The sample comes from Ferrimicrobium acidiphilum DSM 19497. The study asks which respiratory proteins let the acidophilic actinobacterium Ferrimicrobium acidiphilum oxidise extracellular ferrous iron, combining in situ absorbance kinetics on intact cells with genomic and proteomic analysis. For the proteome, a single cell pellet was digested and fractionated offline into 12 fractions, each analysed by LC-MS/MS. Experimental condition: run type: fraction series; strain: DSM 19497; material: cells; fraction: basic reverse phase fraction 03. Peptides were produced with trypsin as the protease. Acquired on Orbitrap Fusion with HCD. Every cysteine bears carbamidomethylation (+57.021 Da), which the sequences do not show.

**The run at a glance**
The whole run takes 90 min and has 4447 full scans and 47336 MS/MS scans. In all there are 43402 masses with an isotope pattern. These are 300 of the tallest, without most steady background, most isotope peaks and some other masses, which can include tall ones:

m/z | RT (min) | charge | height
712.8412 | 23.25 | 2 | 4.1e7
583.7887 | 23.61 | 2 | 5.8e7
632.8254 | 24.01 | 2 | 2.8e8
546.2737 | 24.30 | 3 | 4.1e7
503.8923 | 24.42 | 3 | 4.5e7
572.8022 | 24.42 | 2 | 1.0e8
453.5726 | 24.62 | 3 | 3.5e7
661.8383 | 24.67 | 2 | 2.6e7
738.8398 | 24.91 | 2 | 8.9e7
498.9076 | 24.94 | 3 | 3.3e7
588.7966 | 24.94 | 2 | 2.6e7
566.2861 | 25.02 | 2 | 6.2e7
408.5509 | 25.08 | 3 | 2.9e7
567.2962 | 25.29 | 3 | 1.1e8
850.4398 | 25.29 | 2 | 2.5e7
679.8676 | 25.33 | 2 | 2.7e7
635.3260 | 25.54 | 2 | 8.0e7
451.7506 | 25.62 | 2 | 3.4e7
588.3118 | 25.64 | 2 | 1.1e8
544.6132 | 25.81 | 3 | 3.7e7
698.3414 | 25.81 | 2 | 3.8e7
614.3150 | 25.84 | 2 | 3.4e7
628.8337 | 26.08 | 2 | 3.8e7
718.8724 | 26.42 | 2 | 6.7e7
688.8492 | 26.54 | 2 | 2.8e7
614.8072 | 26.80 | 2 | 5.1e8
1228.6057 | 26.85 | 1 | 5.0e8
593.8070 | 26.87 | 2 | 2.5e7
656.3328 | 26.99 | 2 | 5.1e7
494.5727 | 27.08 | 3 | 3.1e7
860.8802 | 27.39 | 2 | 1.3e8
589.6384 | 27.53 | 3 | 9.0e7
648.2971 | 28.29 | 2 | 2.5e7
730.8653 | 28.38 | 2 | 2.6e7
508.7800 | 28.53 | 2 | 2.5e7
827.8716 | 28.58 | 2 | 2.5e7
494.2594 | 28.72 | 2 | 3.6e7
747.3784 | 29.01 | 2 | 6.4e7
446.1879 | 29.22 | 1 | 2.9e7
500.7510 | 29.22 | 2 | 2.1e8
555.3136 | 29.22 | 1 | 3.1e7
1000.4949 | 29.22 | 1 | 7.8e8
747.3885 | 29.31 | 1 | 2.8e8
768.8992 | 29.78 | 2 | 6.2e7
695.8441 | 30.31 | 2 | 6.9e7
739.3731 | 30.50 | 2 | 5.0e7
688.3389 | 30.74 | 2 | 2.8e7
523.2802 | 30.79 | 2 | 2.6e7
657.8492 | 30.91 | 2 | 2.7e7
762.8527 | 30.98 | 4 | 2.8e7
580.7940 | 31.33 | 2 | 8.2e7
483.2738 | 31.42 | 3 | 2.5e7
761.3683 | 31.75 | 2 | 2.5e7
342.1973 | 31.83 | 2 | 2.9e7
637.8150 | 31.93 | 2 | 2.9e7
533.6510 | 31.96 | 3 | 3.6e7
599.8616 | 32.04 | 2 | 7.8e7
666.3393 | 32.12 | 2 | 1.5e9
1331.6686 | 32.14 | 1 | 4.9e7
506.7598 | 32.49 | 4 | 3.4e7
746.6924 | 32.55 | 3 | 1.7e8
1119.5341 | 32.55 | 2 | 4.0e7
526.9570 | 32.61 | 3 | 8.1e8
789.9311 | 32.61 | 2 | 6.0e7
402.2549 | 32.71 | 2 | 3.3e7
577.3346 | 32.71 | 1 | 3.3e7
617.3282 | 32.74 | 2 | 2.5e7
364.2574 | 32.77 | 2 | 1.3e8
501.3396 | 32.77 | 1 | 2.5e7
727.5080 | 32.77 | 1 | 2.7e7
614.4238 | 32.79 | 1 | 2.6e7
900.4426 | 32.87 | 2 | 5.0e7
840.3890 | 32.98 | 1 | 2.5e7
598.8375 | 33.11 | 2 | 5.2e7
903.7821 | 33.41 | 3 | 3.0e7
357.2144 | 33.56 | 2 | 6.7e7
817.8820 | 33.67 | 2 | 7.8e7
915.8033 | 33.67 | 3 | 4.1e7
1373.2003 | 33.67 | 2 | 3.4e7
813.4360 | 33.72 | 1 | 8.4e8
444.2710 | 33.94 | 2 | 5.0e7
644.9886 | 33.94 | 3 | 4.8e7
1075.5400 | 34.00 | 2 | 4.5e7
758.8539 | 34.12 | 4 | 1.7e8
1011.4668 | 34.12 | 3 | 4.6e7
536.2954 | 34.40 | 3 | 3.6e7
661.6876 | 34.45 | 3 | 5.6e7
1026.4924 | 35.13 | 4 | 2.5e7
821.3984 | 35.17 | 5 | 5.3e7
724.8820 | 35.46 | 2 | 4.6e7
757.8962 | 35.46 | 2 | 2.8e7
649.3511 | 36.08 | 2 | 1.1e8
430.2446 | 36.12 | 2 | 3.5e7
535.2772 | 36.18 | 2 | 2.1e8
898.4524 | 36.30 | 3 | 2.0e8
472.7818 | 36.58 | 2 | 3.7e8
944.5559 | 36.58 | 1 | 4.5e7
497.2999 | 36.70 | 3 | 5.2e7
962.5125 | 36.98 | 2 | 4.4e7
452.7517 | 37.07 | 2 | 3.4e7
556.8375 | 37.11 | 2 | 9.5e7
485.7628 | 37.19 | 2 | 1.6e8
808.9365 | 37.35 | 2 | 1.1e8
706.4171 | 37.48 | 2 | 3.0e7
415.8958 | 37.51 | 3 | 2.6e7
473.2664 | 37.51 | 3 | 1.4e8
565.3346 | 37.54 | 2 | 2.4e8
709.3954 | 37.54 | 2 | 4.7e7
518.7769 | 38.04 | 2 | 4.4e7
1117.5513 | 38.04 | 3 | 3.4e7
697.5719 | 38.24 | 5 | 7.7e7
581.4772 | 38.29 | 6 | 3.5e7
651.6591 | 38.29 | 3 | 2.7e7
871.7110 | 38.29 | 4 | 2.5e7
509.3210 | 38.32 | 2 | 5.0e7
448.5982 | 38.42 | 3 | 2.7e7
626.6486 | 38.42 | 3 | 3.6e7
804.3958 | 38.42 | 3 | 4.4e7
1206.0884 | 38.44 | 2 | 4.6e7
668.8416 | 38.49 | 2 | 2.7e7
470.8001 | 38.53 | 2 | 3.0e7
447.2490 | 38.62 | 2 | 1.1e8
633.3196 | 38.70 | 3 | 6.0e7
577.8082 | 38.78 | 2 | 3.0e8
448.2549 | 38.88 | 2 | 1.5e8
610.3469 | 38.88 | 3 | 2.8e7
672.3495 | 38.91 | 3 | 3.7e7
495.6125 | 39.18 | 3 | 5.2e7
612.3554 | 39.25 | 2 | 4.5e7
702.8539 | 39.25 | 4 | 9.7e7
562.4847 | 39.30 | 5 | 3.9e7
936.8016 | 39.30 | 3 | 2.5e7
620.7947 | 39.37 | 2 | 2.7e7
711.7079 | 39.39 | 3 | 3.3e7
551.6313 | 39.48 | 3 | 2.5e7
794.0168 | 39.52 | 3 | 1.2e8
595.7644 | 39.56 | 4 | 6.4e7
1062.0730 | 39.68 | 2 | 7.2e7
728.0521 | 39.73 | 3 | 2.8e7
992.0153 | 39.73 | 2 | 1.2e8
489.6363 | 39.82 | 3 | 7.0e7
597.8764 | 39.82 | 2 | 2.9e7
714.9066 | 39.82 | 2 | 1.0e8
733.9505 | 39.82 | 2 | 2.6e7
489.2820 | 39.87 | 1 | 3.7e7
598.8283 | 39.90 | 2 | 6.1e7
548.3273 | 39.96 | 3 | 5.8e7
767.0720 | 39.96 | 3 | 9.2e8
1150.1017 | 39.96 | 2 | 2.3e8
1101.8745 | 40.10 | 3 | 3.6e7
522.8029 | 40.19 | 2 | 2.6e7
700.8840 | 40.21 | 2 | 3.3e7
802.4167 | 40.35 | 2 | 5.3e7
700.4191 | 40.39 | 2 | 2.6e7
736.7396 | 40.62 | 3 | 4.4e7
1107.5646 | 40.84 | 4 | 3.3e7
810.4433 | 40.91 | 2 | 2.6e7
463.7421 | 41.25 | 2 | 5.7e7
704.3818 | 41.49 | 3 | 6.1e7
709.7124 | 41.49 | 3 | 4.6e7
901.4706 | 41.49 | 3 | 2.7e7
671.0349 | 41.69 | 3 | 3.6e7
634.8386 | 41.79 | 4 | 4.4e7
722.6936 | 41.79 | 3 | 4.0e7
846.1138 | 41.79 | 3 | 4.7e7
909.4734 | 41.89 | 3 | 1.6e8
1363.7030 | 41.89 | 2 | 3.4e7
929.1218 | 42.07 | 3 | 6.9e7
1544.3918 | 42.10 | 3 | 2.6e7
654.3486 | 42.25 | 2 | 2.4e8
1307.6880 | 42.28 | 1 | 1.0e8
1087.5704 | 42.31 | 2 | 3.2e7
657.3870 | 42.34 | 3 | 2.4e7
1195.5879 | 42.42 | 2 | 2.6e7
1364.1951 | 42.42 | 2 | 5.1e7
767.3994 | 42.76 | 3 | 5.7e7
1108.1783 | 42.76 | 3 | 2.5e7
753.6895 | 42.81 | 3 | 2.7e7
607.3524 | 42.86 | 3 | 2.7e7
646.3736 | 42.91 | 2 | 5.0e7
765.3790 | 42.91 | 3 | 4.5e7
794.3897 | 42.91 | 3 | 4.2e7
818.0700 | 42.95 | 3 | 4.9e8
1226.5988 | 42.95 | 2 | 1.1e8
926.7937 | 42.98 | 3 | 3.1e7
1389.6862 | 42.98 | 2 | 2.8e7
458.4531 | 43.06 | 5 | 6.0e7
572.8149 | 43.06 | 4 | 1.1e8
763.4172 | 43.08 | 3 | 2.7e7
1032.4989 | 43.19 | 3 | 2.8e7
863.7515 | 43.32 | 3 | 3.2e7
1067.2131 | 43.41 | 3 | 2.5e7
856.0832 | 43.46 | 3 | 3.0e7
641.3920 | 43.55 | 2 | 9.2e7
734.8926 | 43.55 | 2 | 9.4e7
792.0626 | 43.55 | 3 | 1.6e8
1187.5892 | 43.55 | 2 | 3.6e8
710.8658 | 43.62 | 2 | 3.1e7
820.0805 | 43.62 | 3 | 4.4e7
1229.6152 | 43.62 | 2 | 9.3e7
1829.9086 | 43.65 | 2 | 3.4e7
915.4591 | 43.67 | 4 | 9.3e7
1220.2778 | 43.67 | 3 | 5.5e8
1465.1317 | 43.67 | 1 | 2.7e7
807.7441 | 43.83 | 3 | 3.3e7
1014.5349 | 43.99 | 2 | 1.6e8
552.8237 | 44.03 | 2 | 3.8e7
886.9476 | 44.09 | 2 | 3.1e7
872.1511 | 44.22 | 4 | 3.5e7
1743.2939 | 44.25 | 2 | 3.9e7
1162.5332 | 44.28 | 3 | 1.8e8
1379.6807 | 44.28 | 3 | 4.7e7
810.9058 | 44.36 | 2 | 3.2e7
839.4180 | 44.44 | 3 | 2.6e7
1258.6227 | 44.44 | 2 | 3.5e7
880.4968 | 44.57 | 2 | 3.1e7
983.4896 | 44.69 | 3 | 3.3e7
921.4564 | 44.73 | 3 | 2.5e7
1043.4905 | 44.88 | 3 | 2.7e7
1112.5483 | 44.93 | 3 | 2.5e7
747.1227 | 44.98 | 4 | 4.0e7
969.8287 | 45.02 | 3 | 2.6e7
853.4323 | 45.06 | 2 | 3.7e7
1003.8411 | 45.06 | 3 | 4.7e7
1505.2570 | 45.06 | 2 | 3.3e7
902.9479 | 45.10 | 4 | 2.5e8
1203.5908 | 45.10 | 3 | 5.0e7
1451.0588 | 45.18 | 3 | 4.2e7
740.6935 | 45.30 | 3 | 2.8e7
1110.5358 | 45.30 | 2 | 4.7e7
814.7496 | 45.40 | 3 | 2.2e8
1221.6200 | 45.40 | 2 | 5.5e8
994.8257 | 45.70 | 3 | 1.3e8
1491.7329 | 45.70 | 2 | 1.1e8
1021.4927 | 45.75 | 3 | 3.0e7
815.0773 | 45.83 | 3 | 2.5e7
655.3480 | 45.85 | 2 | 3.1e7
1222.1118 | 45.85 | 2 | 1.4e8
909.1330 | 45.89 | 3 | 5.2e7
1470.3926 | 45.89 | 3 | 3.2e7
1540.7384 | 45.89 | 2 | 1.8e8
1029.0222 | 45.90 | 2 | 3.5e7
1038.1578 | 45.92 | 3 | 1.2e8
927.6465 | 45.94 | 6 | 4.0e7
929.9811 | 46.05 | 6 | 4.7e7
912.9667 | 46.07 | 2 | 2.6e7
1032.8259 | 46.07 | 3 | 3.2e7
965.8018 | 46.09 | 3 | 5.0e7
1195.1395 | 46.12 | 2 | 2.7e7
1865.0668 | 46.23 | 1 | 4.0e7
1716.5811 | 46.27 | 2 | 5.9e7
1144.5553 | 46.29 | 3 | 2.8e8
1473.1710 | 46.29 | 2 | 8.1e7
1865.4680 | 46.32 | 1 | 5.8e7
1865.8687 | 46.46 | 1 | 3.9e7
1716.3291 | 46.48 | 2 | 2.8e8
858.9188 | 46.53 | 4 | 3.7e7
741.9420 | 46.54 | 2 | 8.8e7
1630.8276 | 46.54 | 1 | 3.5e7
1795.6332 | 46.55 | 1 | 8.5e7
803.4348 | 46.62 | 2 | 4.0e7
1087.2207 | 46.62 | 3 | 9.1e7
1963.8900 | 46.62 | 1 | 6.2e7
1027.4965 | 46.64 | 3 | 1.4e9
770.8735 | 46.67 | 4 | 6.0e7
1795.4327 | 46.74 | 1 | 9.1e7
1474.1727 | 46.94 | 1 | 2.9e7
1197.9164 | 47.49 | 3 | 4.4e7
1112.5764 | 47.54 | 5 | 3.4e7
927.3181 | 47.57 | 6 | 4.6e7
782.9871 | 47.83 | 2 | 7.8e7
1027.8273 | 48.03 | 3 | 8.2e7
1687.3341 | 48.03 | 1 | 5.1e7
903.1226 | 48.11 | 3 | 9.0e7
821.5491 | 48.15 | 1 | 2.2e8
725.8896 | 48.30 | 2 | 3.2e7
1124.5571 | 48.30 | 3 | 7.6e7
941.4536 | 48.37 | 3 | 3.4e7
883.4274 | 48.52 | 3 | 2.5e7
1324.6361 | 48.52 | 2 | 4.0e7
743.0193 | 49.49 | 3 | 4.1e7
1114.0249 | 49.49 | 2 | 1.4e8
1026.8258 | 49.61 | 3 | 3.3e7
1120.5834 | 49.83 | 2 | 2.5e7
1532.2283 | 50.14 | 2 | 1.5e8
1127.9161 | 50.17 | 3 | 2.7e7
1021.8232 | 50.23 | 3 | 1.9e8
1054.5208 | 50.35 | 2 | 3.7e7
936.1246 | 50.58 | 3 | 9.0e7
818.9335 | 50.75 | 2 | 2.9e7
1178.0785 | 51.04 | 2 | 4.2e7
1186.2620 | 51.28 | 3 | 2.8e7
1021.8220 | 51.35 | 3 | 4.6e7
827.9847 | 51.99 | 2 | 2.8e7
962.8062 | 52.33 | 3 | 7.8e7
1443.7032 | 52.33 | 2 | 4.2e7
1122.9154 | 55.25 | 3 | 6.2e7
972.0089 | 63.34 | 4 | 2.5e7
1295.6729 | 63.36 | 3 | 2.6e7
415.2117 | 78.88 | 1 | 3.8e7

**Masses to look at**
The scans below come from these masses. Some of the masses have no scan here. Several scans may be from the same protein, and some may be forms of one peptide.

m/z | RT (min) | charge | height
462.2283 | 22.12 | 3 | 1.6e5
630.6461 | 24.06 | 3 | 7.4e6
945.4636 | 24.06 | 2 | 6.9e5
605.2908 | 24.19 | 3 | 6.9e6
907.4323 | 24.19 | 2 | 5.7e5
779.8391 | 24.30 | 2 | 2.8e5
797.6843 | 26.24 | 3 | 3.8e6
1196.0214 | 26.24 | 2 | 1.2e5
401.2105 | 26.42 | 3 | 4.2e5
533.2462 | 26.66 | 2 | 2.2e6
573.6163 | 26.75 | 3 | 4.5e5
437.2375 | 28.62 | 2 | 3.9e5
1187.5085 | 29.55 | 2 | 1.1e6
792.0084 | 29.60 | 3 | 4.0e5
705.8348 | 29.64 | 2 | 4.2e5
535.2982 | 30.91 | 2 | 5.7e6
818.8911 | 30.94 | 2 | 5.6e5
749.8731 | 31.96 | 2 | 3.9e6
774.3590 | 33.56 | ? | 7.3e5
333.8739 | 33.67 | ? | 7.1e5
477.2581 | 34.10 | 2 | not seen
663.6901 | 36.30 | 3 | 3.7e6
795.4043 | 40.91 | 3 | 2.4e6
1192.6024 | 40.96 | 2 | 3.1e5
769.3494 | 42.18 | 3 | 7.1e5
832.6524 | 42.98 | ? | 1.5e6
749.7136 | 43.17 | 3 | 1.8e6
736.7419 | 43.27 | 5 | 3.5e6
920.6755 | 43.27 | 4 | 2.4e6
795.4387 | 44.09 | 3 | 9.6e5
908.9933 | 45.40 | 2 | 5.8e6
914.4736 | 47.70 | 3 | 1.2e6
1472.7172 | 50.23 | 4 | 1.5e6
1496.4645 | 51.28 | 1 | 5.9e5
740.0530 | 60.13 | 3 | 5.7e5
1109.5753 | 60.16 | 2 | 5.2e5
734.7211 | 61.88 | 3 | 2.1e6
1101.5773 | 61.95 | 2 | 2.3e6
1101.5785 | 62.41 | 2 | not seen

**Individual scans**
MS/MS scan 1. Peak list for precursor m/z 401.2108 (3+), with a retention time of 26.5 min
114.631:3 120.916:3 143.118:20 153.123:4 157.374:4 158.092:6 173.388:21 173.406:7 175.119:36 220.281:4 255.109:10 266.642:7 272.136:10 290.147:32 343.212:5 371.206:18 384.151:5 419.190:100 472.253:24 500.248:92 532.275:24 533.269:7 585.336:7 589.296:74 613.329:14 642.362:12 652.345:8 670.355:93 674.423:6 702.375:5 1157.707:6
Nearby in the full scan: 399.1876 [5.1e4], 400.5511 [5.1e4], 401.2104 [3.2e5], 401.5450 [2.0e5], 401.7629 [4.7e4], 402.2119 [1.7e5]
Labelled peaks:
  175.119 y1
  290.147 y2
  419.190 y3
  532.275 y4
  266.642 y4++
  589.296 y5
  702.375 y6
  272.136 b2
  371.206 b3
  500.248 b4
  613.329 b5
  670.355 b6
  158.092 y1-NH3
  255.109 b2-NH3
  652.345 b6-H2O
  343.212 a3
  472.253 a4
  585.336 a5
  642.362 a6
Rank 1: DRVELGIEDR, 99%

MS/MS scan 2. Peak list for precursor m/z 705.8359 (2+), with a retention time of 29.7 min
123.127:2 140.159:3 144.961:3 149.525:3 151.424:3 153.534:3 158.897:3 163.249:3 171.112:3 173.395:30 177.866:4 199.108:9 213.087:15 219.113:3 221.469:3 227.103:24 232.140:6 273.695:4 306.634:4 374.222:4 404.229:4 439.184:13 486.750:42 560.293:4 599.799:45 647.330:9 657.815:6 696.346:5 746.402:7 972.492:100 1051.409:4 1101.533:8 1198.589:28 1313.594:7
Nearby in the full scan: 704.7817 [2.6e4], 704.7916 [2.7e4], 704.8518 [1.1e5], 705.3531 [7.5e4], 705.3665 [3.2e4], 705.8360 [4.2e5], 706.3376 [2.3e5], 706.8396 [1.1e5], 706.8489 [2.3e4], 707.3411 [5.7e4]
Labelled peaks:
  374.222 y3
  560.293 y4
  647.330 y5
  746.402 y6
  972.492 y8
  486.750 y8++
  1101.533 y9
  1198.589 y10
  599.799 y10++
  1313.594 y11
  213.087 b2
  439.184 b4
  199.108 internal PE-CO
  227.103 internal PE
Rank 1: PDPEPEVSWQAR, 99%

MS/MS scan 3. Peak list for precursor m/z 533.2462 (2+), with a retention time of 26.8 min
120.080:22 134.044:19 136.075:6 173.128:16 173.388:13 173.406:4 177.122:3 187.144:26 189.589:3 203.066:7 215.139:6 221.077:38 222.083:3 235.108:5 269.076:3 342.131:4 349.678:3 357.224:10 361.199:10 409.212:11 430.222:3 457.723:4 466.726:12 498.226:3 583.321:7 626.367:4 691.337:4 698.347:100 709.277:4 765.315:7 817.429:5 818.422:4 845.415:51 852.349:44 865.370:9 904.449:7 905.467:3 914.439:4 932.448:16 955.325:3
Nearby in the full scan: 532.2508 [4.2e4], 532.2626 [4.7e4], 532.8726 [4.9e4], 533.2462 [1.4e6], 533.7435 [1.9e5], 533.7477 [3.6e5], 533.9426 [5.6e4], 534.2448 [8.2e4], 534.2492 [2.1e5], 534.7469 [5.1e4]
Labelled peaks:
  134.044 y1
  221.077 y2
  865.370 y7
  357.224 b3
  583.321 b5
  698.347 b6
  349.678 b6++
  845.415 b7
  932.448 b8
  466.726 b8++
  203.066 y2-H2O
  914.439 b8-H2O
  457.723 b8-H2O++
  173.128 a2
  904.449 a8
  235.108 internal FS
  342.131 internal PED
  120.080 imm. F
Rank 1: SIRPEDFSD, 99%

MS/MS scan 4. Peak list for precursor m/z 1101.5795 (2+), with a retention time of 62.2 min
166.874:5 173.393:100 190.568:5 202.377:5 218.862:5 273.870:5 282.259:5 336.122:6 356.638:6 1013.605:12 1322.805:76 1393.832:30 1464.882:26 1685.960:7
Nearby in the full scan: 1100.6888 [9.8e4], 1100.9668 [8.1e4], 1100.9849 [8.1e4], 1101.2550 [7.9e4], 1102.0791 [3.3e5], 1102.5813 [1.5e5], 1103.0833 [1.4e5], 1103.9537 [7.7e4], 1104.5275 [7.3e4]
Labelled peaks:
  1013.605 y9
  1322.805 y12
  1393.832 y13
  1464.882 y14
  336.122 internal DGY
Rank 1: GMVDDGYAAPLVIAVIEELAR, 60%

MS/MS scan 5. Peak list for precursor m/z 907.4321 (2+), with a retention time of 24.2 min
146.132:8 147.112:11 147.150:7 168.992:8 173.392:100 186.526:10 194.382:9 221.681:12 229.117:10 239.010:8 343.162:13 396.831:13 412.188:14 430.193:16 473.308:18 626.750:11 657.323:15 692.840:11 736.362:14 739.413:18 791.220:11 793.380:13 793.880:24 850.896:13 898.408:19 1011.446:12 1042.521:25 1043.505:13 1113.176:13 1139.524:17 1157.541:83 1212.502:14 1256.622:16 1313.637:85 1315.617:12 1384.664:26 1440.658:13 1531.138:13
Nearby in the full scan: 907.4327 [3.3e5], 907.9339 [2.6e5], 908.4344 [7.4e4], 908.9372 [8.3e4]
Labelled peaks:
  147.112 y1
  473.308 y4
  739.413 y6
  1042.521 y9
  1157.541 y10
  1256.622 y11
  1313.637 y12
  1384.664 y13
  692.840 y13++
  736.362 y14++
  793.380 y15++
  850.896 y16++
  229.117 b2
  343.162 b3
  430.193 b4
  657.323 b7
  1212.502 b12
  1139.524 y10-H2O
  412.188 b4-H2O
  793.880 y15++ isotope
Rank 1: IDNSAGVDTSDHEVNIK, 99%

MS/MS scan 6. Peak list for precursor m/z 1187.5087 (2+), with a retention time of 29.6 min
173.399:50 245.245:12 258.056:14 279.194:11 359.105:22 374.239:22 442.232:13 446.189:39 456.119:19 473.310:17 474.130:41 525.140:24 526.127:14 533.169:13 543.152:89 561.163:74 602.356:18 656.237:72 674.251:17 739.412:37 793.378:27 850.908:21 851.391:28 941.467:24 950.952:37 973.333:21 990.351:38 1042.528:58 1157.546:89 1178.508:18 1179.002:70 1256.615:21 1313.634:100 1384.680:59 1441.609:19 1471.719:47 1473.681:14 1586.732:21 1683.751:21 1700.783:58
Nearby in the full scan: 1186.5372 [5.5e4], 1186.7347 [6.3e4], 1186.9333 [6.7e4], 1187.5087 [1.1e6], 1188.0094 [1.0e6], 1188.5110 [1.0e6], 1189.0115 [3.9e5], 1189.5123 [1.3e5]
Compared with scan 5, this peptide measures about 560.15 Da heavier. Shared peaks include scan 5's y4, y6, y9, y10, y11, y12, y13 and y15++. Shifted by that mass: that scan's b4 to 990.351 (b9 here).
Labelled peaks:
  374.239 y3
  473.310 y4
  602.356 y5
  739.412 y6
  941.467 y8
  1042.528 y9
  1157.546 y10
  1256.615 y11
  1313.634 y12
  1384.680 y13
  1471.719 y14
  793.378 y15++
  1700.783 y16
  950.952 y18++
  258.056 b2
  359.105 b3
  474.130 b4
  561.163 b5
  674.251 b6
  990.351 b9
  1683.751 y16-NH3
  456.119 b4-H2O
  543.152 b5-H2O
  656.237 b6-H2O
  973.333 b9-NH3
  533.169 a5
  1178.508 precursor-H2O++
  1179.002 precursor-NH3++
Rank 1: CN[Ammonia-loss]TDSIDNSAGVDTSDHEVNIK, 75%

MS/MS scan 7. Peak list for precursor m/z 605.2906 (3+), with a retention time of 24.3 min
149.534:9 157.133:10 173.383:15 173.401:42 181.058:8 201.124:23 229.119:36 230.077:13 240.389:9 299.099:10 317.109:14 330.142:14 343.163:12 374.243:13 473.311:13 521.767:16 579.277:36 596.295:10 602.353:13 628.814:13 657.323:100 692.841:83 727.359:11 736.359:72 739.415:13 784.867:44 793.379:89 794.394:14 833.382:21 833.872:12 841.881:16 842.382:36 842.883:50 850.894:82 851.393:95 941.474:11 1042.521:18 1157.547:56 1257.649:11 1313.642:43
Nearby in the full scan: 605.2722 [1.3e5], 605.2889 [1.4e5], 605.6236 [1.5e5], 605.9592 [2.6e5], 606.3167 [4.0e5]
The same neutral mass as scan 5, in a different charge state and at about the same time. Shared peaks include that scan's y6, y9, y10, y12, y13++, y14++, y15++ and y16++.
Labelled peaks:
  374.243 y3
  473.311 y4
  602.353 y5
  739.415 y6
  941.474 y8
  1042.521 y9
  521.767 y9++
  1157.547 y10
  579.277 y10++
  628.814 y11++
  1313.642 y12
  692.841 y13++
  736.359 y14++
  793.379 y15++
  850.894 y16++
  229.119 b2
  343.163 b3
  657.323 b7
  727.359 y14-H2O++
  784.867 y15-NH3++
  841.881 y16-H2O++
  842.382 y16-NH3++
  201.124 a2
  230.077 internal DN
  299.099 internal DNS-H2O
  317.109 internal DNS
  330.142 internal NSAG
  842.883 y16-NH3++ isotope
  851.393 y16++ isotope
Rank 1: IDNSAGVDTSDHEVNIK, 99%

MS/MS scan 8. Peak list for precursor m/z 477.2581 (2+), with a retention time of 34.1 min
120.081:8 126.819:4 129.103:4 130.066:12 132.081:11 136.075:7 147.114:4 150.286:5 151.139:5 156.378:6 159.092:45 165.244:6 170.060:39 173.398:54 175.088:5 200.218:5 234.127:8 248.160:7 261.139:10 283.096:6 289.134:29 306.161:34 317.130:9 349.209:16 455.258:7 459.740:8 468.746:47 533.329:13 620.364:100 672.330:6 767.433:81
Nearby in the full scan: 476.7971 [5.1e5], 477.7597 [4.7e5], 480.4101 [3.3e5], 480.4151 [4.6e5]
Labelled peaks:
  147.114 y1
  248.160 y2
  349.209 y3
  533.329 y5
  620.364 y6
  767.433 y7
  129.103 y1-H2O
  306.161 a2
  468.746 precursor-NH3++
  120.081 imm. F
  159.092 imm. W
Rank 1: WFSALTTK, 99%

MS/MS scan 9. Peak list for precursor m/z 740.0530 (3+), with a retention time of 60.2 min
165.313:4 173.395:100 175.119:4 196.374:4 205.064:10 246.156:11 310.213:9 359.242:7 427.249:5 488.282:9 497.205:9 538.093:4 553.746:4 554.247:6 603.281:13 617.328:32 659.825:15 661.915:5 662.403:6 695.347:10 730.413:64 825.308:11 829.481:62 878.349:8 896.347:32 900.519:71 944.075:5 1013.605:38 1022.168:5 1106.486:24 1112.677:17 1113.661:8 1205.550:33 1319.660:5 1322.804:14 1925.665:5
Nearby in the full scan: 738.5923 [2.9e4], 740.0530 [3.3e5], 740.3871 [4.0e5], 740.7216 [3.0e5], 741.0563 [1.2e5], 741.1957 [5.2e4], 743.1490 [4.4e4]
Labelled peaks:
  175.119 y1
  246.156 y2
  359.242 y3
  488.282 y4
  617.328 y5
  730.413 y6
  829.481 y7
  900.519 y8
  1013.605 y9
  1112.677 y10
  1322.804 y12
  661.915 y12++
  205.064 b2
  825.308 b8
  896.347 b9
  1106.486 b11
  1205.550 b12
  878.349 b9-H2O
  310.213 internal PLV
Rank 1: GM[Oxidation]VDDGYAAPLVIAVIEELAR, 99%

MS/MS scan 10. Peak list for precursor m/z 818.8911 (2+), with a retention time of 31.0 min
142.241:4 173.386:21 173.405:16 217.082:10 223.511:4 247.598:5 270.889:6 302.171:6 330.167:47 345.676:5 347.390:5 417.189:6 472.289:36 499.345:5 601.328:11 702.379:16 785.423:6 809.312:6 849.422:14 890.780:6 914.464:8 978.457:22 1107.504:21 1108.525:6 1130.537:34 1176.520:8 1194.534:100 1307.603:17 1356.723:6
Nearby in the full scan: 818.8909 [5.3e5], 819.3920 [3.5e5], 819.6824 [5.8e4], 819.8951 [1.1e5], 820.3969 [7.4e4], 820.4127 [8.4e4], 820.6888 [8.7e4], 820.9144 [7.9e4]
Labelled peaks:
  472.289 y4
  601.328 y5
  702.379 y6
  849.422 y7
  978.457 y8
  1107.504 y9
  1194.534 y10
  217.082 b2
  330.167 b3
  785.423 y7-CH4SO
  914.464 y8-CH4SO
  1130.537 y10-CH4SO
  1176.520 y10-H2O
  302.171 a3
Rank 1: TDLISEEM[Oxidation]TEPLSR, 99%

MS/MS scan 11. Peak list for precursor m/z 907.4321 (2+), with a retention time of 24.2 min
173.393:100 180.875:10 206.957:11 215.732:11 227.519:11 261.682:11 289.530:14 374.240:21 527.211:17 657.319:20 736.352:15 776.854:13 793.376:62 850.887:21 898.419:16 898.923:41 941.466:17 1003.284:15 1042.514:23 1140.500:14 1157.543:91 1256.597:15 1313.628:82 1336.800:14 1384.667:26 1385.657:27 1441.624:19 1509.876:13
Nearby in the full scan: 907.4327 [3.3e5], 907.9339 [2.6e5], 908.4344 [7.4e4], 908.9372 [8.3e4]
Same precursor as scan 5 and at about the same time. Recurring here: that scan's y9, y10, y11, y12, y13, y14++, y15++ and y16++.
Labelled peaks:
  374.240 y3
  941.466 y8
  1042.514 y9
  1157.543 y10
  1256.597 y11
  1313.628 y12
  1384.667 y13
  736.352 y14++
  793.376 y15++
  850.887 y16++
  657.319 b7
  898.419 precursor-H2O++
  898.923 precursor-NH3++
Rank 1: IDNSAGVDTSDHEVNIK, 99%

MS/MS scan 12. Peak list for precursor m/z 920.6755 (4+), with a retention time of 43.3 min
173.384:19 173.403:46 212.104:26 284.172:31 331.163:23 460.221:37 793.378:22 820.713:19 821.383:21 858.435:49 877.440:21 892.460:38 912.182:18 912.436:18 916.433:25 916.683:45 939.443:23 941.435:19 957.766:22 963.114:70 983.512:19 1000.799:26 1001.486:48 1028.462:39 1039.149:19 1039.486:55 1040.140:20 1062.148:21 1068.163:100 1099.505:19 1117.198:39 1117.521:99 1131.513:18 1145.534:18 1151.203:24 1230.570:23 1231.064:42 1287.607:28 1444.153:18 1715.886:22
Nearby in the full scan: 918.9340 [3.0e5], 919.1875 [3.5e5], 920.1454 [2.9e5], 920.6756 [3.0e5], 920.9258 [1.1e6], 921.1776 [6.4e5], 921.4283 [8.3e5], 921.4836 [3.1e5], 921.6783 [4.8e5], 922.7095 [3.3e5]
Labelled peaks:
  284.172 y2
  941.435 y9
  1028.462 y10
  1099.505 y11
  1230.570 y23++
  820.713 y23+++
  939.443 y26+++
  1444.153 y27++
  963.114 y27+++
  1000.799 y28+++
  1039.149 y29+++
  1068.163 y30+++
  1117.198 y31+++
  331.163 b4
  793.378 b8
  1039.486 b19++
  212.104 b3-H2O
  460.221 b5-H2O
  916.433 precursor-NH3++++
  916.683 precursor-NH3++++ isotope
  1231.064 y23++ isotope
Rank 1: GTATFSDIANEISINHGYWLGDAFASGGSHGFDHK, 90%

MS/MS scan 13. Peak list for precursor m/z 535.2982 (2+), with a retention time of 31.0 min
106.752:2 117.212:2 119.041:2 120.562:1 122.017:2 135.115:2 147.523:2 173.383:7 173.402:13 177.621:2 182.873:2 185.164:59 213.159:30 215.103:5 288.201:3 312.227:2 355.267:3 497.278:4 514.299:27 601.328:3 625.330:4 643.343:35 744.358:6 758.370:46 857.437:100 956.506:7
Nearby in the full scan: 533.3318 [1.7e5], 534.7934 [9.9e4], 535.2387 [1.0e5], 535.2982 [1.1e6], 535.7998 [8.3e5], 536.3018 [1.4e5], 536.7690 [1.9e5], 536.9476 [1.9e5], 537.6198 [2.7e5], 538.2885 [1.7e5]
Labelled peaks:
  288.201 y2
  514.299 y4
  643.343 y5
  758.370 y6
  857.437 y7
  956.506 y8
  213.159 b2
  312.227 b3
  625.330 y5-H2O
  185.164 a2
  215.103 internal VD
Rank 1: LVVDEPERL, 99%

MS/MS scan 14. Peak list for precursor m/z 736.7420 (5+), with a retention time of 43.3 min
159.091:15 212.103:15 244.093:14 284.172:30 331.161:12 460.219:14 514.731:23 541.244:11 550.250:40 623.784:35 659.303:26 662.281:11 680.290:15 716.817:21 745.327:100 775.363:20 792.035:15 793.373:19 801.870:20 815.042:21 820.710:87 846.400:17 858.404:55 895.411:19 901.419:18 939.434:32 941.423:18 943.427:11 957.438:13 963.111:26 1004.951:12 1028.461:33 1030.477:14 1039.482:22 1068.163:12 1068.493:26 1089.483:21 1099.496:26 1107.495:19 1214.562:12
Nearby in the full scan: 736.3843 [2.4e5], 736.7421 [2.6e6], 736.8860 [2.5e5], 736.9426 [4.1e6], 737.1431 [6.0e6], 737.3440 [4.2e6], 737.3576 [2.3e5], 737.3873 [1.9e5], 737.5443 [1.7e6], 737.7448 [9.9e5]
Same neutral mass as scan 12, in a different charge state and at about the same time. Shared peaks include scan 12's y2, y9, y10, y11, y23+++, y26+++, y27+++ and y30+++.
Labelled peaks:
  284.172 y2
  941.423 y9
  1028.461 y10
  514.731 y10++
  1099.496 y11
  550.250 y11++
  623.784 y12++
  659.303 y13++
  716.817 y14++
  745.327 y15++
  801.870 y16++
  1004.951 y19++
  820.710 y23+++
  858.404 y24+++
  901.419 y25+++
  939.434 y26+++
  963.111 y27+++
  1068.163 y30+++
  331.161 b4
  680.290 b7
  793.373 b8
  1107.495 b11
  1039.482 b19++
  541.244 y11-H2O++
  212.103 b3-H2O
  460.219 b5-H2O
  662.281 b7-H2O
  775.363 b8-H2O
  846.400 b9-H2O
  1089.483 b11-H2O
  1030.477 b19-H2O++
  244.093 internal NE
  159.091 imm. W
  1068.493 y30+++ isotope
Rank 1: GTATFSDIANEISINHGYWLGDAFASGGSHGFDHK, 99%

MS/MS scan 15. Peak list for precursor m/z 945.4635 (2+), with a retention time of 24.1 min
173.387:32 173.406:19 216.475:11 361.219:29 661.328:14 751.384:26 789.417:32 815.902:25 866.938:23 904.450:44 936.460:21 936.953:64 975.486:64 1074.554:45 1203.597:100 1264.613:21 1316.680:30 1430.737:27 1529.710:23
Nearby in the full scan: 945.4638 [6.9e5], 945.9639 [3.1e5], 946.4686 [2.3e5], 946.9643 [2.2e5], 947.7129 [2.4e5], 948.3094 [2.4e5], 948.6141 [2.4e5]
Labelled peaks:
  361.219 y3
  661.328 y6
  789.417 y7
  904.450 y8
  975.486 y9
  1074.554 y10
  1203.597 y11
  1316.680 y12
  1430.737 y13
  751.384 y14++
  815.902 y15++
  1529.710 b15
  936.460 precursor-H2O++
  936.953 precursor-NH3++
Rank 1: ASTEANIEVADKANDSVR, 99%

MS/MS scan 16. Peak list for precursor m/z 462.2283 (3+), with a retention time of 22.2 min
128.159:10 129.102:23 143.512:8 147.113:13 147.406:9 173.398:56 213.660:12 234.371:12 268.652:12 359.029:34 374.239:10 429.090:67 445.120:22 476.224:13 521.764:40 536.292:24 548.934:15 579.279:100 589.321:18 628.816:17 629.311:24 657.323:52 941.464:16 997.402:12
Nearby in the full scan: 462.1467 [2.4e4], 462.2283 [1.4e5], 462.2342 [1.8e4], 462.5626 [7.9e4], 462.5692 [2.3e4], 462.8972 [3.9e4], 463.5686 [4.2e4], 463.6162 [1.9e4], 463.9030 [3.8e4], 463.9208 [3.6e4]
Compared with scan 11, the neutral mass is about 429.19 Da lighter. Shared peaks include that scan's y3 and y8. Moved by the same mass, divided by the ion's charge: that scan's y14++ to 521.764 (y9++ here).
Labelled peaks:
  147.113 y1
  374.239 y3
  941.464 y8
  521.764 y9++
  579.279 y10++
  628.816 y11++
  657.323 y12++
  129.102 y1-H2O
Rank 1: AGVDTSDHEVNIK, 99%

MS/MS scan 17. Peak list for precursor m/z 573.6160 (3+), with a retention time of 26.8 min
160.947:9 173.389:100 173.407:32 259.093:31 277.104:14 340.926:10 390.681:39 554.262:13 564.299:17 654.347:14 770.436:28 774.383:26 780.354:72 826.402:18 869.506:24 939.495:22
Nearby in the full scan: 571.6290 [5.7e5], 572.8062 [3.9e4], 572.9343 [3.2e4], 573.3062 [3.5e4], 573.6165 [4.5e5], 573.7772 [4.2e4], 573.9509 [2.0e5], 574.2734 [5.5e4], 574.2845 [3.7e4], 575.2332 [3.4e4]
Labelled peaks:
  554.262 y4
  780.354 y6
  390.681 y6++
  826.402 b8
  939.495 b9
Rank 1: ATVADRDPIPEYESR, 60%

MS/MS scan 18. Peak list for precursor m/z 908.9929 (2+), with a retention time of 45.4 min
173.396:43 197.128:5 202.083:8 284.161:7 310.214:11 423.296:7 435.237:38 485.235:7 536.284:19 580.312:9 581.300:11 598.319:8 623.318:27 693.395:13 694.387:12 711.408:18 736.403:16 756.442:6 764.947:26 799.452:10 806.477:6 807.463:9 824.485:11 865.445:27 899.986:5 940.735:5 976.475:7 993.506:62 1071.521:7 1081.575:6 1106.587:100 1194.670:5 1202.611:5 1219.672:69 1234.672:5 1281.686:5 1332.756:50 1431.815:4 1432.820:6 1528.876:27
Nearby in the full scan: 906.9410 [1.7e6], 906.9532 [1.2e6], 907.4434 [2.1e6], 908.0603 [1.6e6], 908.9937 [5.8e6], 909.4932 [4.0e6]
Labelled peaks:
  435.237 y3
  536.284 y4
  623.318 y5
  736.403 y6
  865.445 y7
  993.506 y8
  1106.587 y9
  1219.672 y10
  1332.756 y11
  1431.815 y12
  1528.876 y13
  764.947 y13++
  202.083 b2
  485.235 b5
  598.319 b6
  711.408 b7
  824.485 b8
  1081.575 b10
  1194.670 b11
  976.475 y8-NH3
  756.442 y13-NH3++
  799.452 y14-H2O++
  580.312 b6-H2O
  581.300 b6-NH3
  693.395 b7-H2O
  694.387 b7-NH3
  806.477 b8-H2O
  807.463 b8-NH3
  899.986 precursor-H2O++
  197.128 internal PV
  284.161 internal SPV
  310.214 internal PVL
  423.296 internal PVLL
  1432.820 y12 isotope
Rank 1: SNSPVLLLQELSTPYR, 99%

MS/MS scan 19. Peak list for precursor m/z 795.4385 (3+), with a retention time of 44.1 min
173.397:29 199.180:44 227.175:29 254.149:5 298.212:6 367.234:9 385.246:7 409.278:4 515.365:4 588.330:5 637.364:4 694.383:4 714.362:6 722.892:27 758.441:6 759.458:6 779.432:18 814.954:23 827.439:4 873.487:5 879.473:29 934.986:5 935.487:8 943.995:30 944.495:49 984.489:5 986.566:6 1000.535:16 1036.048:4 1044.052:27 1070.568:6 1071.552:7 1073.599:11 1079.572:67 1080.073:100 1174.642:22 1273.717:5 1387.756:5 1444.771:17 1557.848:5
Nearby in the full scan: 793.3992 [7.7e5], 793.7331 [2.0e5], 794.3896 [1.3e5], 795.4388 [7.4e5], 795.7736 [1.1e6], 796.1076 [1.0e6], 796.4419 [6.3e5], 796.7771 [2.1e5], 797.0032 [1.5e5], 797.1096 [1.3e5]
Labelled peaks:
  515.365 y4
  758.441 y6
  873.487 y7
  986.566 y8
  1073.599 y9
  1174.642 y10
  1273.717 y11
  637.364 y11++
  1387.756 y12
  694.383 y12++
  1444.771 y13
  722.892 y13++
  1557.848 y14
  779.432 y14++
  814.954 y15++
  879.473 y16++
  943.995 y17++
  1000.535 y18++
  1044.052 y19++
  1079.572 y20++
  227.175 b2
  298.212 b3
  385.246 b4
  827.439 b8
  934.986 y17-H2O++
  935.487 y17-NH3++
  1070.568 y20-H2O++
  367.234 b4-H2O
  199.180 a2
  944.495 y17++ isotope
  1080.073 y20++ isotope
Rank 1: LIASLEEALGNVTSLDQDKVLR, 99%

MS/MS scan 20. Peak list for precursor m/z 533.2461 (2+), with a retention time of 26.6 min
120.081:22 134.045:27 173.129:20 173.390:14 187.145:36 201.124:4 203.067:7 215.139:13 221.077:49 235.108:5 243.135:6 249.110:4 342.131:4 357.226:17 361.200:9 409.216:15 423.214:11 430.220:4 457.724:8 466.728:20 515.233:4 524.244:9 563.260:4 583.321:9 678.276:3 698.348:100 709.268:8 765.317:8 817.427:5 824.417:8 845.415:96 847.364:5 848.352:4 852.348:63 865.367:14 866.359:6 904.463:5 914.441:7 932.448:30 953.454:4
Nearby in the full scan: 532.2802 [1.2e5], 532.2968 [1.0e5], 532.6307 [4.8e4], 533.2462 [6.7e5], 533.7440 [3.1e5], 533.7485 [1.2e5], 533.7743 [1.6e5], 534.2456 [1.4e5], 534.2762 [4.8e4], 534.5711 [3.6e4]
Same precursor as scan 3 and at about the same time. Recurring here: that scan's b5, b6, b7, b8, b8++, y1, y2 and y7.
Labelled peaks:
  134.045 y1
  221.077 y2
  709.268 y6
  865.367 y7
  201.124 b2
  357.226 b3
  583.321 b5
  698.348 b6
  845.415 b7
  423.214 b7++
  932.448 b8
  466.728 b8++
  203.067 y2-H2O
  847.364 y7-H2O
  848.352 y7-NH3
  914.441 b8-H2O
  457.724 b8-H2O++
  173.129 a2
  817.427 a7
  524.244 precursor-H2O++
  235.108 internal FS
  342.131 internal PED
  120.081 imm. F
Rank 1: SIRPEDFSD, 99%

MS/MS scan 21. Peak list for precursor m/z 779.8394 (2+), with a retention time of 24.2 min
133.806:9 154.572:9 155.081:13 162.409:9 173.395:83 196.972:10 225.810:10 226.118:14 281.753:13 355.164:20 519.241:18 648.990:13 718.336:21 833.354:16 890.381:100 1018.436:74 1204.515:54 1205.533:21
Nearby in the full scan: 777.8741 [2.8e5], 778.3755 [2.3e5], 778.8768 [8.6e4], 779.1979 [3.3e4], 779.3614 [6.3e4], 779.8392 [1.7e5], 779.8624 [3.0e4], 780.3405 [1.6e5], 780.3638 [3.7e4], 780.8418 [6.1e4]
Labelled peaks:
  519.241 y4
  718.336 y6
  833.354 y7
  890.381 y8
  1018.436 y9
  1204.515 y10
  155.081 b2
  226.118 b3
  355.164 b4
Rank 1: GPAEWQGDAQSCPR, 99%

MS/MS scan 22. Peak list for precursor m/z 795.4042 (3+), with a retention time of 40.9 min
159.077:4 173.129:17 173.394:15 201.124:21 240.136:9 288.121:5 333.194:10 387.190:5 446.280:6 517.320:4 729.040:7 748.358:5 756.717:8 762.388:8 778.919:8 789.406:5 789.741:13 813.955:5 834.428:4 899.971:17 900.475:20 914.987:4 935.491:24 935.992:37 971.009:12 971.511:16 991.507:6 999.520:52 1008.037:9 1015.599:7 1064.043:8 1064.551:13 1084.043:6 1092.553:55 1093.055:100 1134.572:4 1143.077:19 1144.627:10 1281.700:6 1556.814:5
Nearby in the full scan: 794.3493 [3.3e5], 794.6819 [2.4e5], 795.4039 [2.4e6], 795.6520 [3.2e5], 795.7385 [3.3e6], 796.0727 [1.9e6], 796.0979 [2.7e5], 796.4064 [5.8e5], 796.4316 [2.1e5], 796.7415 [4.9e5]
Labelled peaks:
  333.194 y2
  446.280 y3
  517.320 y4
  1015.599 y9
  1281.700 y11
  778.919 y14++
  899.971 y16++
  935.491 y17++
  971.009 y18++
  999.520 y19++
  1064.043 y20++
  1092.553 y21++
  1143.077 y22++
  762.388 y22+++
  201.124 b2
  387.190 b4
  834.428 y15-NH3++
  1084.043 y21-NH3++
  1134.572 y22-NH3++
  240.136 b3-H2O
  173.129 a2
  789.406 precursor-H2O+++
  789.741 precursor-NH3+++
  159.077 internal TG
  288.121 internal TGE
  900.475 y16++ isotope
  935.992 y17++ isotope
  971.511 y18++ isotope
  1064.551 y20++ isotope
  1093.055 y21++ isotope
Rank 1: VTGEGAANQGAFHESLNLAALWK, 99%

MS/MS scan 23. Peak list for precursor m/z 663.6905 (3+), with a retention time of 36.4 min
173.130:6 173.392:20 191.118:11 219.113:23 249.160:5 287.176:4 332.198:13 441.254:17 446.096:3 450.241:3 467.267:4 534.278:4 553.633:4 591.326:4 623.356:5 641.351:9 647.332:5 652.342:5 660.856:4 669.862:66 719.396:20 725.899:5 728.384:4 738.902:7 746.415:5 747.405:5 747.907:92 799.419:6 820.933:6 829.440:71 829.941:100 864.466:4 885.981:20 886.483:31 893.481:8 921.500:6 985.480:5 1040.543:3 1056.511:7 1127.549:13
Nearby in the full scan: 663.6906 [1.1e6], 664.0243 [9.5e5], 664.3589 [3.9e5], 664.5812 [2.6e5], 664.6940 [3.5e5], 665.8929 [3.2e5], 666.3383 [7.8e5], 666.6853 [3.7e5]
Labelled peaks:
  441.254 y8++
  641.351 y12++
  669.862 y13++
  719.396 y14++
  747.907 y15++
  829.440 y16++
  885.981 y17++
  921.500 y18++
  219.113 b2
  332.198 b3
  864.466 y8-NH3
  660.856 y13-H2O++
  738.902 y15-H2O++
  820.933 y16-NH3++
  191.118 a2
  829.941 y16++ isotope
  886.483 y17++ isotope
Rank 1: FALYGVGTLADTPRPGTPR, 99%

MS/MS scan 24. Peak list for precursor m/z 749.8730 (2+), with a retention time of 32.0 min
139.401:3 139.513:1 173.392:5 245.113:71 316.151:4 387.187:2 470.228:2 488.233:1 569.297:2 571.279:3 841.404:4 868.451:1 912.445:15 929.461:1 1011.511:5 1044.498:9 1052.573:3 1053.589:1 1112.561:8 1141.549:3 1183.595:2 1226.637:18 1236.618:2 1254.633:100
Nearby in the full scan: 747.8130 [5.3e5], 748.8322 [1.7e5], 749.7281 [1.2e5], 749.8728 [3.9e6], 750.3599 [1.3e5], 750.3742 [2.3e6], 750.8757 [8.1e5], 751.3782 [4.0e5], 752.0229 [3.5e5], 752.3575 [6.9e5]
Labelled peaks:
  245.113 y2
  841.404 y7
  912.445 y8
  1011.511 y9
  1112.561 y10
  1183.595 y11
  316.151 b3
  387.187 b4
  488.233 b5
  929.461 b9
  1044.498 b10
  1141.549 b11
  571.279 b11++
  1254.633 b12
  470.228 b5-H2O
  569.297 b6-H2O
  1236.618 b12-H2O
  1226.637 a12
Rank 1: SDLATVADRDPIPE, 99%

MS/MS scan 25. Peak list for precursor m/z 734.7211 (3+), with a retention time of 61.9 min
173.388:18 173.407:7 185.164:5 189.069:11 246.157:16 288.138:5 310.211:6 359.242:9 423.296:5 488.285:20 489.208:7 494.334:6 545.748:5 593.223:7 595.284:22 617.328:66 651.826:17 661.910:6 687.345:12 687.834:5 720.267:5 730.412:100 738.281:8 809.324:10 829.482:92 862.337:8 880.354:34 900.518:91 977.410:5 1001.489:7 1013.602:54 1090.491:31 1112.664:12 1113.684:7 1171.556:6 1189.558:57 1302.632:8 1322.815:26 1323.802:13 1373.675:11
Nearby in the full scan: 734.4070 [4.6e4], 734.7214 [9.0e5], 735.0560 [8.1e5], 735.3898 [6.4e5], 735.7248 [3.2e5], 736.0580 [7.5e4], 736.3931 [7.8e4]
Compared with scan 9, this peptide measures about 16.00 Da lighter. Shared peaks include scan 9's y5, y6, y7, y8, y9, y10, y12 and y12++. Shifted by that mass: scan 9's b2 to 189.069, b8 to 809.324, b9 to 880.354, b11 to 1090.491, b12 to 1189.558.
Labelled peaks:
  246.157 y2
  359.242 y3
  488.285 y4
  617.328 y5
  730.412 y6
  829.482 y7
  900.518 y8
  1013.602 y9
  1112.664 y10
  1322.815 y12
  661.910 y12++
  189.069 b2
  288.138 b3
  738.281 b7
  809.324 b8
  880.354 b9
  977.410 b10
  1090.491 b11
  1189.558 b12
  1302.632 b13
  1373.675 b14
  720.267 b7-H2O
  862.337 b9-H2O
  1171.556 b12-H2O
  423.296 internal PLVI
  494.334 internal PLVIA
Rank 1: GMVDDGYAAPLVIAVIEELAR, 99%

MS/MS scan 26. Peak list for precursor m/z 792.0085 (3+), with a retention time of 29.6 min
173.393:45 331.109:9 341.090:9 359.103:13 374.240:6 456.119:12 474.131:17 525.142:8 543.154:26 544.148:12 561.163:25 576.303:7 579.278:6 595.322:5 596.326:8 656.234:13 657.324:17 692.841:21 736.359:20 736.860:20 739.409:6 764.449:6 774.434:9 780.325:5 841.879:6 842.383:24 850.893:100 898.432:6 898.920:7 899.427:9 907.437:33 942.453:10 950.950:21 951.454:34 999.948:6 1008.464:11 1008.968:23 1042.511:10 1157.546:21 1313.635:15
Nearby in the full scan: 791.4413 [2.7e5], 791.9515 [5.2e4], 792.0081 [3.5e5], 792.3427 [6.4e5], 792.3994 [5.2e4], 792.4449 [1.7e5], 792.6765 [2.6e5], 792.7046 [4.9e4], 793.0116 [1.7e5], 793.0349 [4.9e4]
Against scan 7, this peptide measures about 560.15 Da heavier. The peaks in common include that scan's y6, y9, y10, y10++, y12, y13++, y14++ and y16++.
Labelled peaks:
  374.240 y3
  739.409 y6
  1042.511 y9
  1157.546 y10
  579.278 y10++
  1313.635 y12
  657.324 y12++
  692.841 y13++
  736.359 y14++
  850.893 y16++
  907.437 y17++
  950.950 y18++
  1008.464 y19++
  359.103 b3
  474.131 b4
  561.163 b5
  841.879 y16-H2O++
  842.383 y16-NH3++
  898.432 y17-H2O++
  898.920 y17-NH3++
  999.948 y19-NH3++
  341.090 b3-H2O
  456.119 b4-H2O
  543.154 b5-H2O
  656.234 b6-H2O
  331.109 a3
  736.860 y14++ isotope
  899.427 y17-NH3++ isotope
  951.454 y18++ isotope
  1008.968 y19++ isotope
Rank 1: CN[Ammonia-loss]TDSIDNSAGVDTSDHEVNIK, 75%

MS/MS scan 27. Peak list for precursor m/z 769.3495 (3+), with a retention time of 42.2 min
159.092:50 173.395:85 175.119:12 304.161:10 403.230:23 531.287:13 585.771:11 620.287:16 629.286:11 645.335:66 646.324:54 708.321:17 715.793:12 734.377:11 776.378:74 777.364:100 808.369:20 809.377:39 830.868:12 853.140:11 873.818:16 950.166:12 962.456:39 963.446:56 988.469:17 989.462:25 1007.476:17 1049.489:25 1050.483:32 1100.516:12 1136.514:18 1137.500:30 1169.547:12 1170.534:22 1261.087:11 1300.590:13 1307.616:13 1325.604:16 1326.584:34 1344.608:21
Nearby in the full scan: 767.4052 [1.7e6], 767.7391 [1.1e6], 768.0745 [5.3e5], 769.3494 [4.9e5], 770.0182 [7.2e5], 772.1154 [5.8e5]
Labelled peaks:
  175.119 y1
  304.161 y2
  403.230 y3
  531.287 y4
  645.335 y5
  776.378 y6
  962.456 y7
  1049.489 y8
  1136.514 y9
  708.321 b5
  809.377 b6
  1007.476 b8
  1170.534 b9
  585.771 b9++
  629.286 b10++
  1344.608 b11
  989.462 b8-H2O
  620.287 b10-H2O++
  1326.584 b11-H2O
  159.092 imm. W
Rank 1: FQ[Deamidated]FHFTPTYSSWMNQVER, 95%

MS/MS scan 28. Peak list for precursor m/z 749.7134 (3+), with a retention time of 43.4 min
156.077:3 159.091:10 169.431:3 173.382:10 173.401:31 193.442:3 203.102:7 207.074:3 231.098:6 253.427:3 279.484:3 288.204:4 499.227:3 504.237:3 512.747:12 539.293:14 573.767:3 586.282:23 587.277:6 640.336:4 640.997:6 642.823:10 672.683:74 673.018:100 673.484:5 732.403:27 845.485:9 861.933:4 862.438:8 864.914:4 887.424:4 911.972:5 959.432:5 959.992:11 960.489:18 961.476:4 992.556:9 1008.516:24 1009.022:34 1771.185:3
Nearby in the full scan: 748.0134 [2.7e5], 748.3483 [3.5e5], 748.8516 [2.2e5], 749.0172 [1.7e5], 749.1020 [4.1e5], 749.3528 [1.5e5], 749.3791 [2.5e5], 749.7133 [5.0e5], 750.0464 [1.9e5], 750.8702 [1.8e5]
Labelled peaks:
  288.204 y2
  732.403 y6
  845.485 y7
  992.556 y8
  861.933 y15++
  959.992 y17++
  640.336 y17+++
  1008.516 y18++
  672.683 y18+++
  231.098 b2
  203.102 a2
  673.018 y18+++ isotope
  862.438 y15++ isotope
  960.489 y17++ isotope
  1009.022 y18++ isotope
Rank 1: TEPPVSNSAFSHFLPFAEIR at M+1, 90%

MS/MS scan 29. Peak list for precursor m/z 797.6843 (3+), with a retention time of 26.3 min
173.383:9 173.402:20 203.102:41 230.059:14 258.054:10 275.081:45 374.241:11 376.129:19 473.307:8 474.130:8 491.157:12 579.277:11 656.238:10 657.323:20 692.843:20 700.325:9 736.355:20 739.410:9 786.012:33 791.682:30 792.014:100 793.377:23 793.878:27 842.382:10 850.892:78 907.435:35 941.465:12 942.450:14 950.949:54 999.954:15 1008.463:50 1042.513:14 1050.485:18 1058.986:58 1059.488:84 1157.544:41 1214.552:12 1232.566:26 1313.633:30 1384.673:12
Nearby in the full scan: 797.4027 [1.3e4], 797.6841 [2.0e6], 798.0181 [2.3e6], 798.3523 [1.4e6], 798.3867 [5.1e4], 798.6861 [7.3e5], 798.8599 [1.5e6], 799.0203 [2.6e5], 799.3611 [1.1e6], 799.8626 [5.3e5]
Against scan 7, the neutral mass is about 577.18 Da heavier. The peaks in common include that scan's y9, y10, y10++, y12, y13++, y14++, y15++ and y16++.
Labelled peaks:
  374.241 y3
  473.307 y4
  739.410 y6
  941.465 y8
  1042.513 y9
  1157.544 y10
  579.277 y10++
  1313.633 y12
  657.323 y12++
  1384.673 y13
  692.843 y13++
  736.355 y14++
  793.377 y15++
  850.892 y16++
  907.435 y17++
  950.949 y18++
  1008.463 y19++
  1058.986 y20++
  275.081 b2
  376.129 b3
  491.157 b4
  842.382 y16-NH3++
  999.954 y19-NH3++
  258.054 b2-NH3
  474.130 b4-NH3
  791.682 precursor-H2O+++
  792.014 precursor-NH3+++
  793.878 y15++ isotope
  1059.488 y20++ isotope
Rank 1: CNTDSIDNSAGVDTSDHEVNIK, 99%

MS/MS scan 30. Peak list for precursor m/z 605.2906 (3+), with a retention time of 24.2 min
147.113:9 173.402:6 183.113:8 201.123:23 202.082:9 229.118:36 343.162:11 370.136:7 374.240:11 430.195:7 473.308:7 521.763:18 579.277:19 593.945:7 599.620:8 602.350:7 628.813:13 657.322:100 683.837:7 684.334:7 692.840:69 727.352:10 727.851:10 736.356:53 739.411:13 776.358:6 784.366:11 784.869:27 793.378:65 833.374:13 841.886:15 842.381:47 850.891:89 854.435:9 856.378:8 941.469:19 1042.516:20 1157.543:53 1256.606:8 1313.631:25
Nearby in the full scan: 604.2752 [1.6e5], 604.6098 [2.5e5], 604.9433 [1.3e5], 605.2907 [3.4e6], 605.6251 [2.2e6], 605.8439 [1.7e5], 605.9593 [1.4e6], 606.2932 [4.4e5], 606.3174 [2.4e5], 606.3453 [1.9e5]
Same precursor as scan 7 and at about the same time. Recurring here: scan 7's y10, y10++, y11++, y12, y13++, y14++, y15++ and y16++.
Labelled peaks:
  147.113 y1
  374.240 y3
  473.308 y4
  602.350 y5
  739.411 y6
  854.435 y7
  941.469 y8
  1042.516 y9
  521.763 y9++
  1157.543 y10
  579.277 y10++
  1256.606 y11
  628.813 y11++
  1313.631 y12
  692.840 y13++
  736.356 y14++
  793.378 y15++
  850.891 y16++
  229.118 b2
  343.162 b3
  430.195 b4
  657.322 b7
  683.837 y13-H2O++
  727.352 y14-H2O++
  784.366 y15-H2O++
  784.869 y15-NH3++
  841.886 y16-H2O++
  842.381 y16-NH3++
  856.378 b9-NH3
  201.123 a2
  599.620 precursor-NH3+++
  202.082 internal NS
  684.334 y13-H2O++ isotope
  727.851 y14-H2O++ isotope
Rank 1: IDNSAGVDTSDHEVNIK, 99%

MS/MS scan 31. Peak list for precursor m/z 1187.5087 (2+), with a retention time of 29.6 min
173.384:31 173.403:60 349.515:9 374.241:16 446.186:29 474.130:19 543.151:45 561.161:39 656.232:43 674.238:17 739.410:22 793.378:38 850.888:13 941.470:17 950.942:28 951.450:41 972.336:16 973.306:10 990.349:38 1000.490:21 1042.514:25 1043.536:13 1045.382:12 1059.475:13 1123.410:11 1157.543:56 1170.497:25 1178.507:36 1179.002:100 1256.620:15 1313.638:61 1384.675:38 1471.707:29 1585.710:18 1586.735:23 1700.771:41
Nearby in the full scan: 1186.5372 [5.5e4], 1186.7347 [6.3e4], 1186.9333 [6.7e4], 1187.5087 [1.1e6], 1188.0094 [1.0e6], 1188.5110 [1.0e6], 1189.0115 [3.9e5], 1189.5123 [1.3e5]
Against scan 29, this peptide measures about 17.03 Da lighter. Recurring here: that scan's y8, y9, y10, y12, y13, y15++, y16++ and y18++. Shifted by that mass: scan 29's b4 to 474.130.
Labelled peaks:
  374.241 y3
  739.410 y6
  941.470 y8
  1042.514 y9
  1157.543 y10
  1256.620 y11
  1313.638 y12
  1384.675 y13
  1471.707 y14
  793.378 y15++
  1700.771 y16
  850.888 y16++
  950.942 y18++
  474.130 b4
  561.161 b5
  674.238 b6
  990.349 b9
  543.151 b5-H2O
  656.232 b6-H2O
  972.336 b9-H2O
  1178.507 precursor-H2O++
  1179.002 precursor-NH3++
  951.450 y18++ isotope
Rank 1: CN[Ammonia-loss]TDSIDNSAGVDTSDHEVNIK, 70%

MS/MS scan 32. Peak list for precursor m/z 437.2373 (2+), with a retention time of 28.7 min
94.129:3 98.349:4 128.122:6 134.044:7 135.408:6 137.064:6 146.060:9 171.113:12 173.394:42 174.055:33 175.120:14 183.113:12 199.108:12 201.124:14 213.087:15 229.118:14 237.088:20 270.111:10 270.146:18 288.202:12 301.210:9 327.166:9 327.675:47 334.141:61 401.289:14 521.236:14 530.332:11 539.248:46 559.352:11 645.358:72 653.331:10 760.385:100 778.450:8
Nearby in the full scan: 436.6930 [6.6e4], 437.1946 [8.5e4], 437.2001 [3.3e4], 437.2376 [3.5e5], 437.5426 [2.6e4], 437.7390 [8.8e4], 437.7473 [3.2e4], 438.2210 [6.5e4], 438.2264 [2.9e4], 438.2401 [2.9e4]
Labelled peaks:
  175.120 y1
  288.202 y2
  401.289 y3
  530.332 y4
  645.358 y5
  760.385 y6
  229.118 b2
  201.124 a2
Rank 1: LDDELIR, 99%

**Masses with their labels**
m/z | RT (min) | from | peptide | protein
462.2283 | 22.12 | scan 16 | AGVDTSDHEVNIK | gdhB
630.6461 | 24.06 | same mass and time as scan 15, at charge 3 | ASTEANIEVADKANDSVR | gdhB
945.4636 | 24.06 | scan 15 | ASTEANIEVADKANDSVR | gdhB
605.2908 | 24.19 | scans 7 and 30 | IDNSAGVDTSDHEVNIK | gdhB
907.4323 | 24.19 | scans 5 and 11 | IDNSAGVDTSDHEVNIK | gdhB
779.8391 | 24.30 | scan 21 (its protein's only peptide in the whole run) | GPAEWQGDAQSCPR | murC1 (rests on one peptide)
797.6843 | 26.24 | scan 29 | CNTDSIDNSAGVDTSDHEVNIK | gdhB
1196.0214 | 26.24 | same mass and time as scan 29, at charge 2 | CNTDSIDNSAGVDTSDHEVNIK | gdhB
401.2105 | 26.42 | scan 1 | DRVELGIEDR | gdhB
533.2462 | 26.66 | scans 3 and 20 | SIRPEDFSD | BFN domain-containing protein (A0A0D8FXH5)
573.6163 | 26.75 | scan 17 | ATVADRDPIPEYESR (uncertain) | acoA1, if the peptide is right
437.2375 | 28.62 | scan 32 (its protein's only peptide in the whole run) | LDDELIR | mutS2 (rests on one peptide)
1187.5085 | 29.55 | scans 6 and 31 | CN[Ammonia-loss]TDSIDNSAGVDTSDHEVNIK (uncertain) | gdhB, if the peptide is right
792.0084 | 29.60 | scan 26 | CN[Ammonia-loss]TDSIDNSAGVDTSDHEVNIK (uncertain) | gdhB, if the peptide is right
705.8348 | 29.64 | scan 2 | PDPEPEVSWQAR | gdhB
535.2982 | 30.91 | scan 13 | LVVDEPERL | gdhB
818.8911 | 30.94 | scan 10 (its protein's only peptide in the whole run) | TDLISEEM[Oxidation]TEPLSR | Putative metallo-hydrolase (A0A0D8FXE0) (rests on one peptide)
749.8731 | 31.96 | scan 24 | SDLATVADRDPIPE | acoA1
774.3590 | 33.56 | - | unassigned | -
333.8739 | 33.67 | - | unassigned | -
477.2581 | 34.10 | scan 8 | WFSALTTK | Integrase core domain protein (A0A0D8FQ37)
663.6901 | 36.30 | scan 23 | FALYGVGTLADTPRPGTPR | Integrase core domain protein (A0A0D8FQ37)
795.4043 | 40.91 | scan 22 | VTGEGAANQGAFHESLNLAALWK | acoA1
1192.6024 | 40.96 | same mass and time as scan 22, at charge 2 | VTGEGAANQGAFHESLNLAALWK | acoA1
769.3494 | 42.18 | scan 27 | FQ[Deamidated]FHFTPTYSSWMNQVER | Integrase core domain protein (A0A0D8FQ37)
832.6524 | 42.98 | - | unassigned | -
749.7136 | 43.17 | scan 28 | TEPPVSNSAFSHFLPFAEIR at M+1 | gdhB
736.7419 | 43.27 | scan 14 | GTATFSDIANEISINHGYWLGDAFASGGSHGFDHK | gdhB
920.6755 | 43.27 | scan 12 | GTATFSDIANEISINHGYWLGDAFASGGSHGFDHK | gdhB
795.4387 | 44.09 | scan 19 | LIASLEEALGNVTSLDQDKVLR | gdhB
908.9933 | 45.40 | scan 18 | SNSPVLLLQELSTPYR | BFN domain-containing protein (A0A0D8FXH5)
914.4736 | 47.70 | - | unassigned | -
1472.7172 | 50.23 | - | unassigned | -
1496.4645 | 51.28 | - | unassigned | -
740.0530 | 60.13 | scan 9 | GM[Oxidation]VDDGYAAPLVIAVIEELAR | Peptidase M20 dimerisation domain-containing protein (A0A0D8FQP2)
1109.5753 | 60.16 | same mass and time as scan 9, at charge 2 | GM[Oxidation]VDDGYAAPLVIAVIEELAR | Peptidase M20 dimerisation domain-containing protein (A0A0D8FQP2)
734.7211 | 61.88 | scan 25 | GMVDDGYAAPLVIAVIEELAR | Peptidase M20 dimerisation domain-containing protein (A0A0D8FQP2)
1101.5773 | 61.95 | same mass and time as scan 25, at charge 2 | GMVDDGYAAPLVIAVIEELAR | Peptidase M20 dimerisation domain-containing protein (A0A0D8FQP2)
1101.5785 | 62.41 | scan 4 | GMVDDGYAAPLVIAVIEELAR (uncertain) | Peptidase M20 dimerisation domain-containing protein (A0A0D8FQP2), if the peptide is right

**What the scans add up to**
- Scans 1, 2, 5, 7, 11, 12, 13, 14, 15, 16, 19, 28, 29 and 30: 10 peptides of NAD-specific glutamate dehydrogenase (gdhB, A0A0D8FYP6). These scans cover residues 230-249, 410-419, 706-727, 889-923, 990-1001, 1080-1097, 1131-1152 and 1387-1395 of its 1555 residues. Scans 6, 26 and 31 may belong here too.
- Scans 3, 18 and 20: 2 peptides of BFN domain-containing protein (FEAC_03450, A0A0D8FXH5). These scans cover residues 15-30 and 159-167 of its 167 residues.
- Scans 8, 23 and 27: 3 peptides of Integrase core domain protein (FEAC_30040, A0A0D8FQ37). These scans cover residues 92-110 and 304-329 of its 387 residues.
- Scans 22 and 24: 2 peptides of Acetoin:2,6-dichlorophenolindophenol oxidoreductase subunit alpha (acoA1, A0A0D8FWC0). These scans cover residues 149-171 and 260-273 of its 324 residues. Scan 17 may belong here too.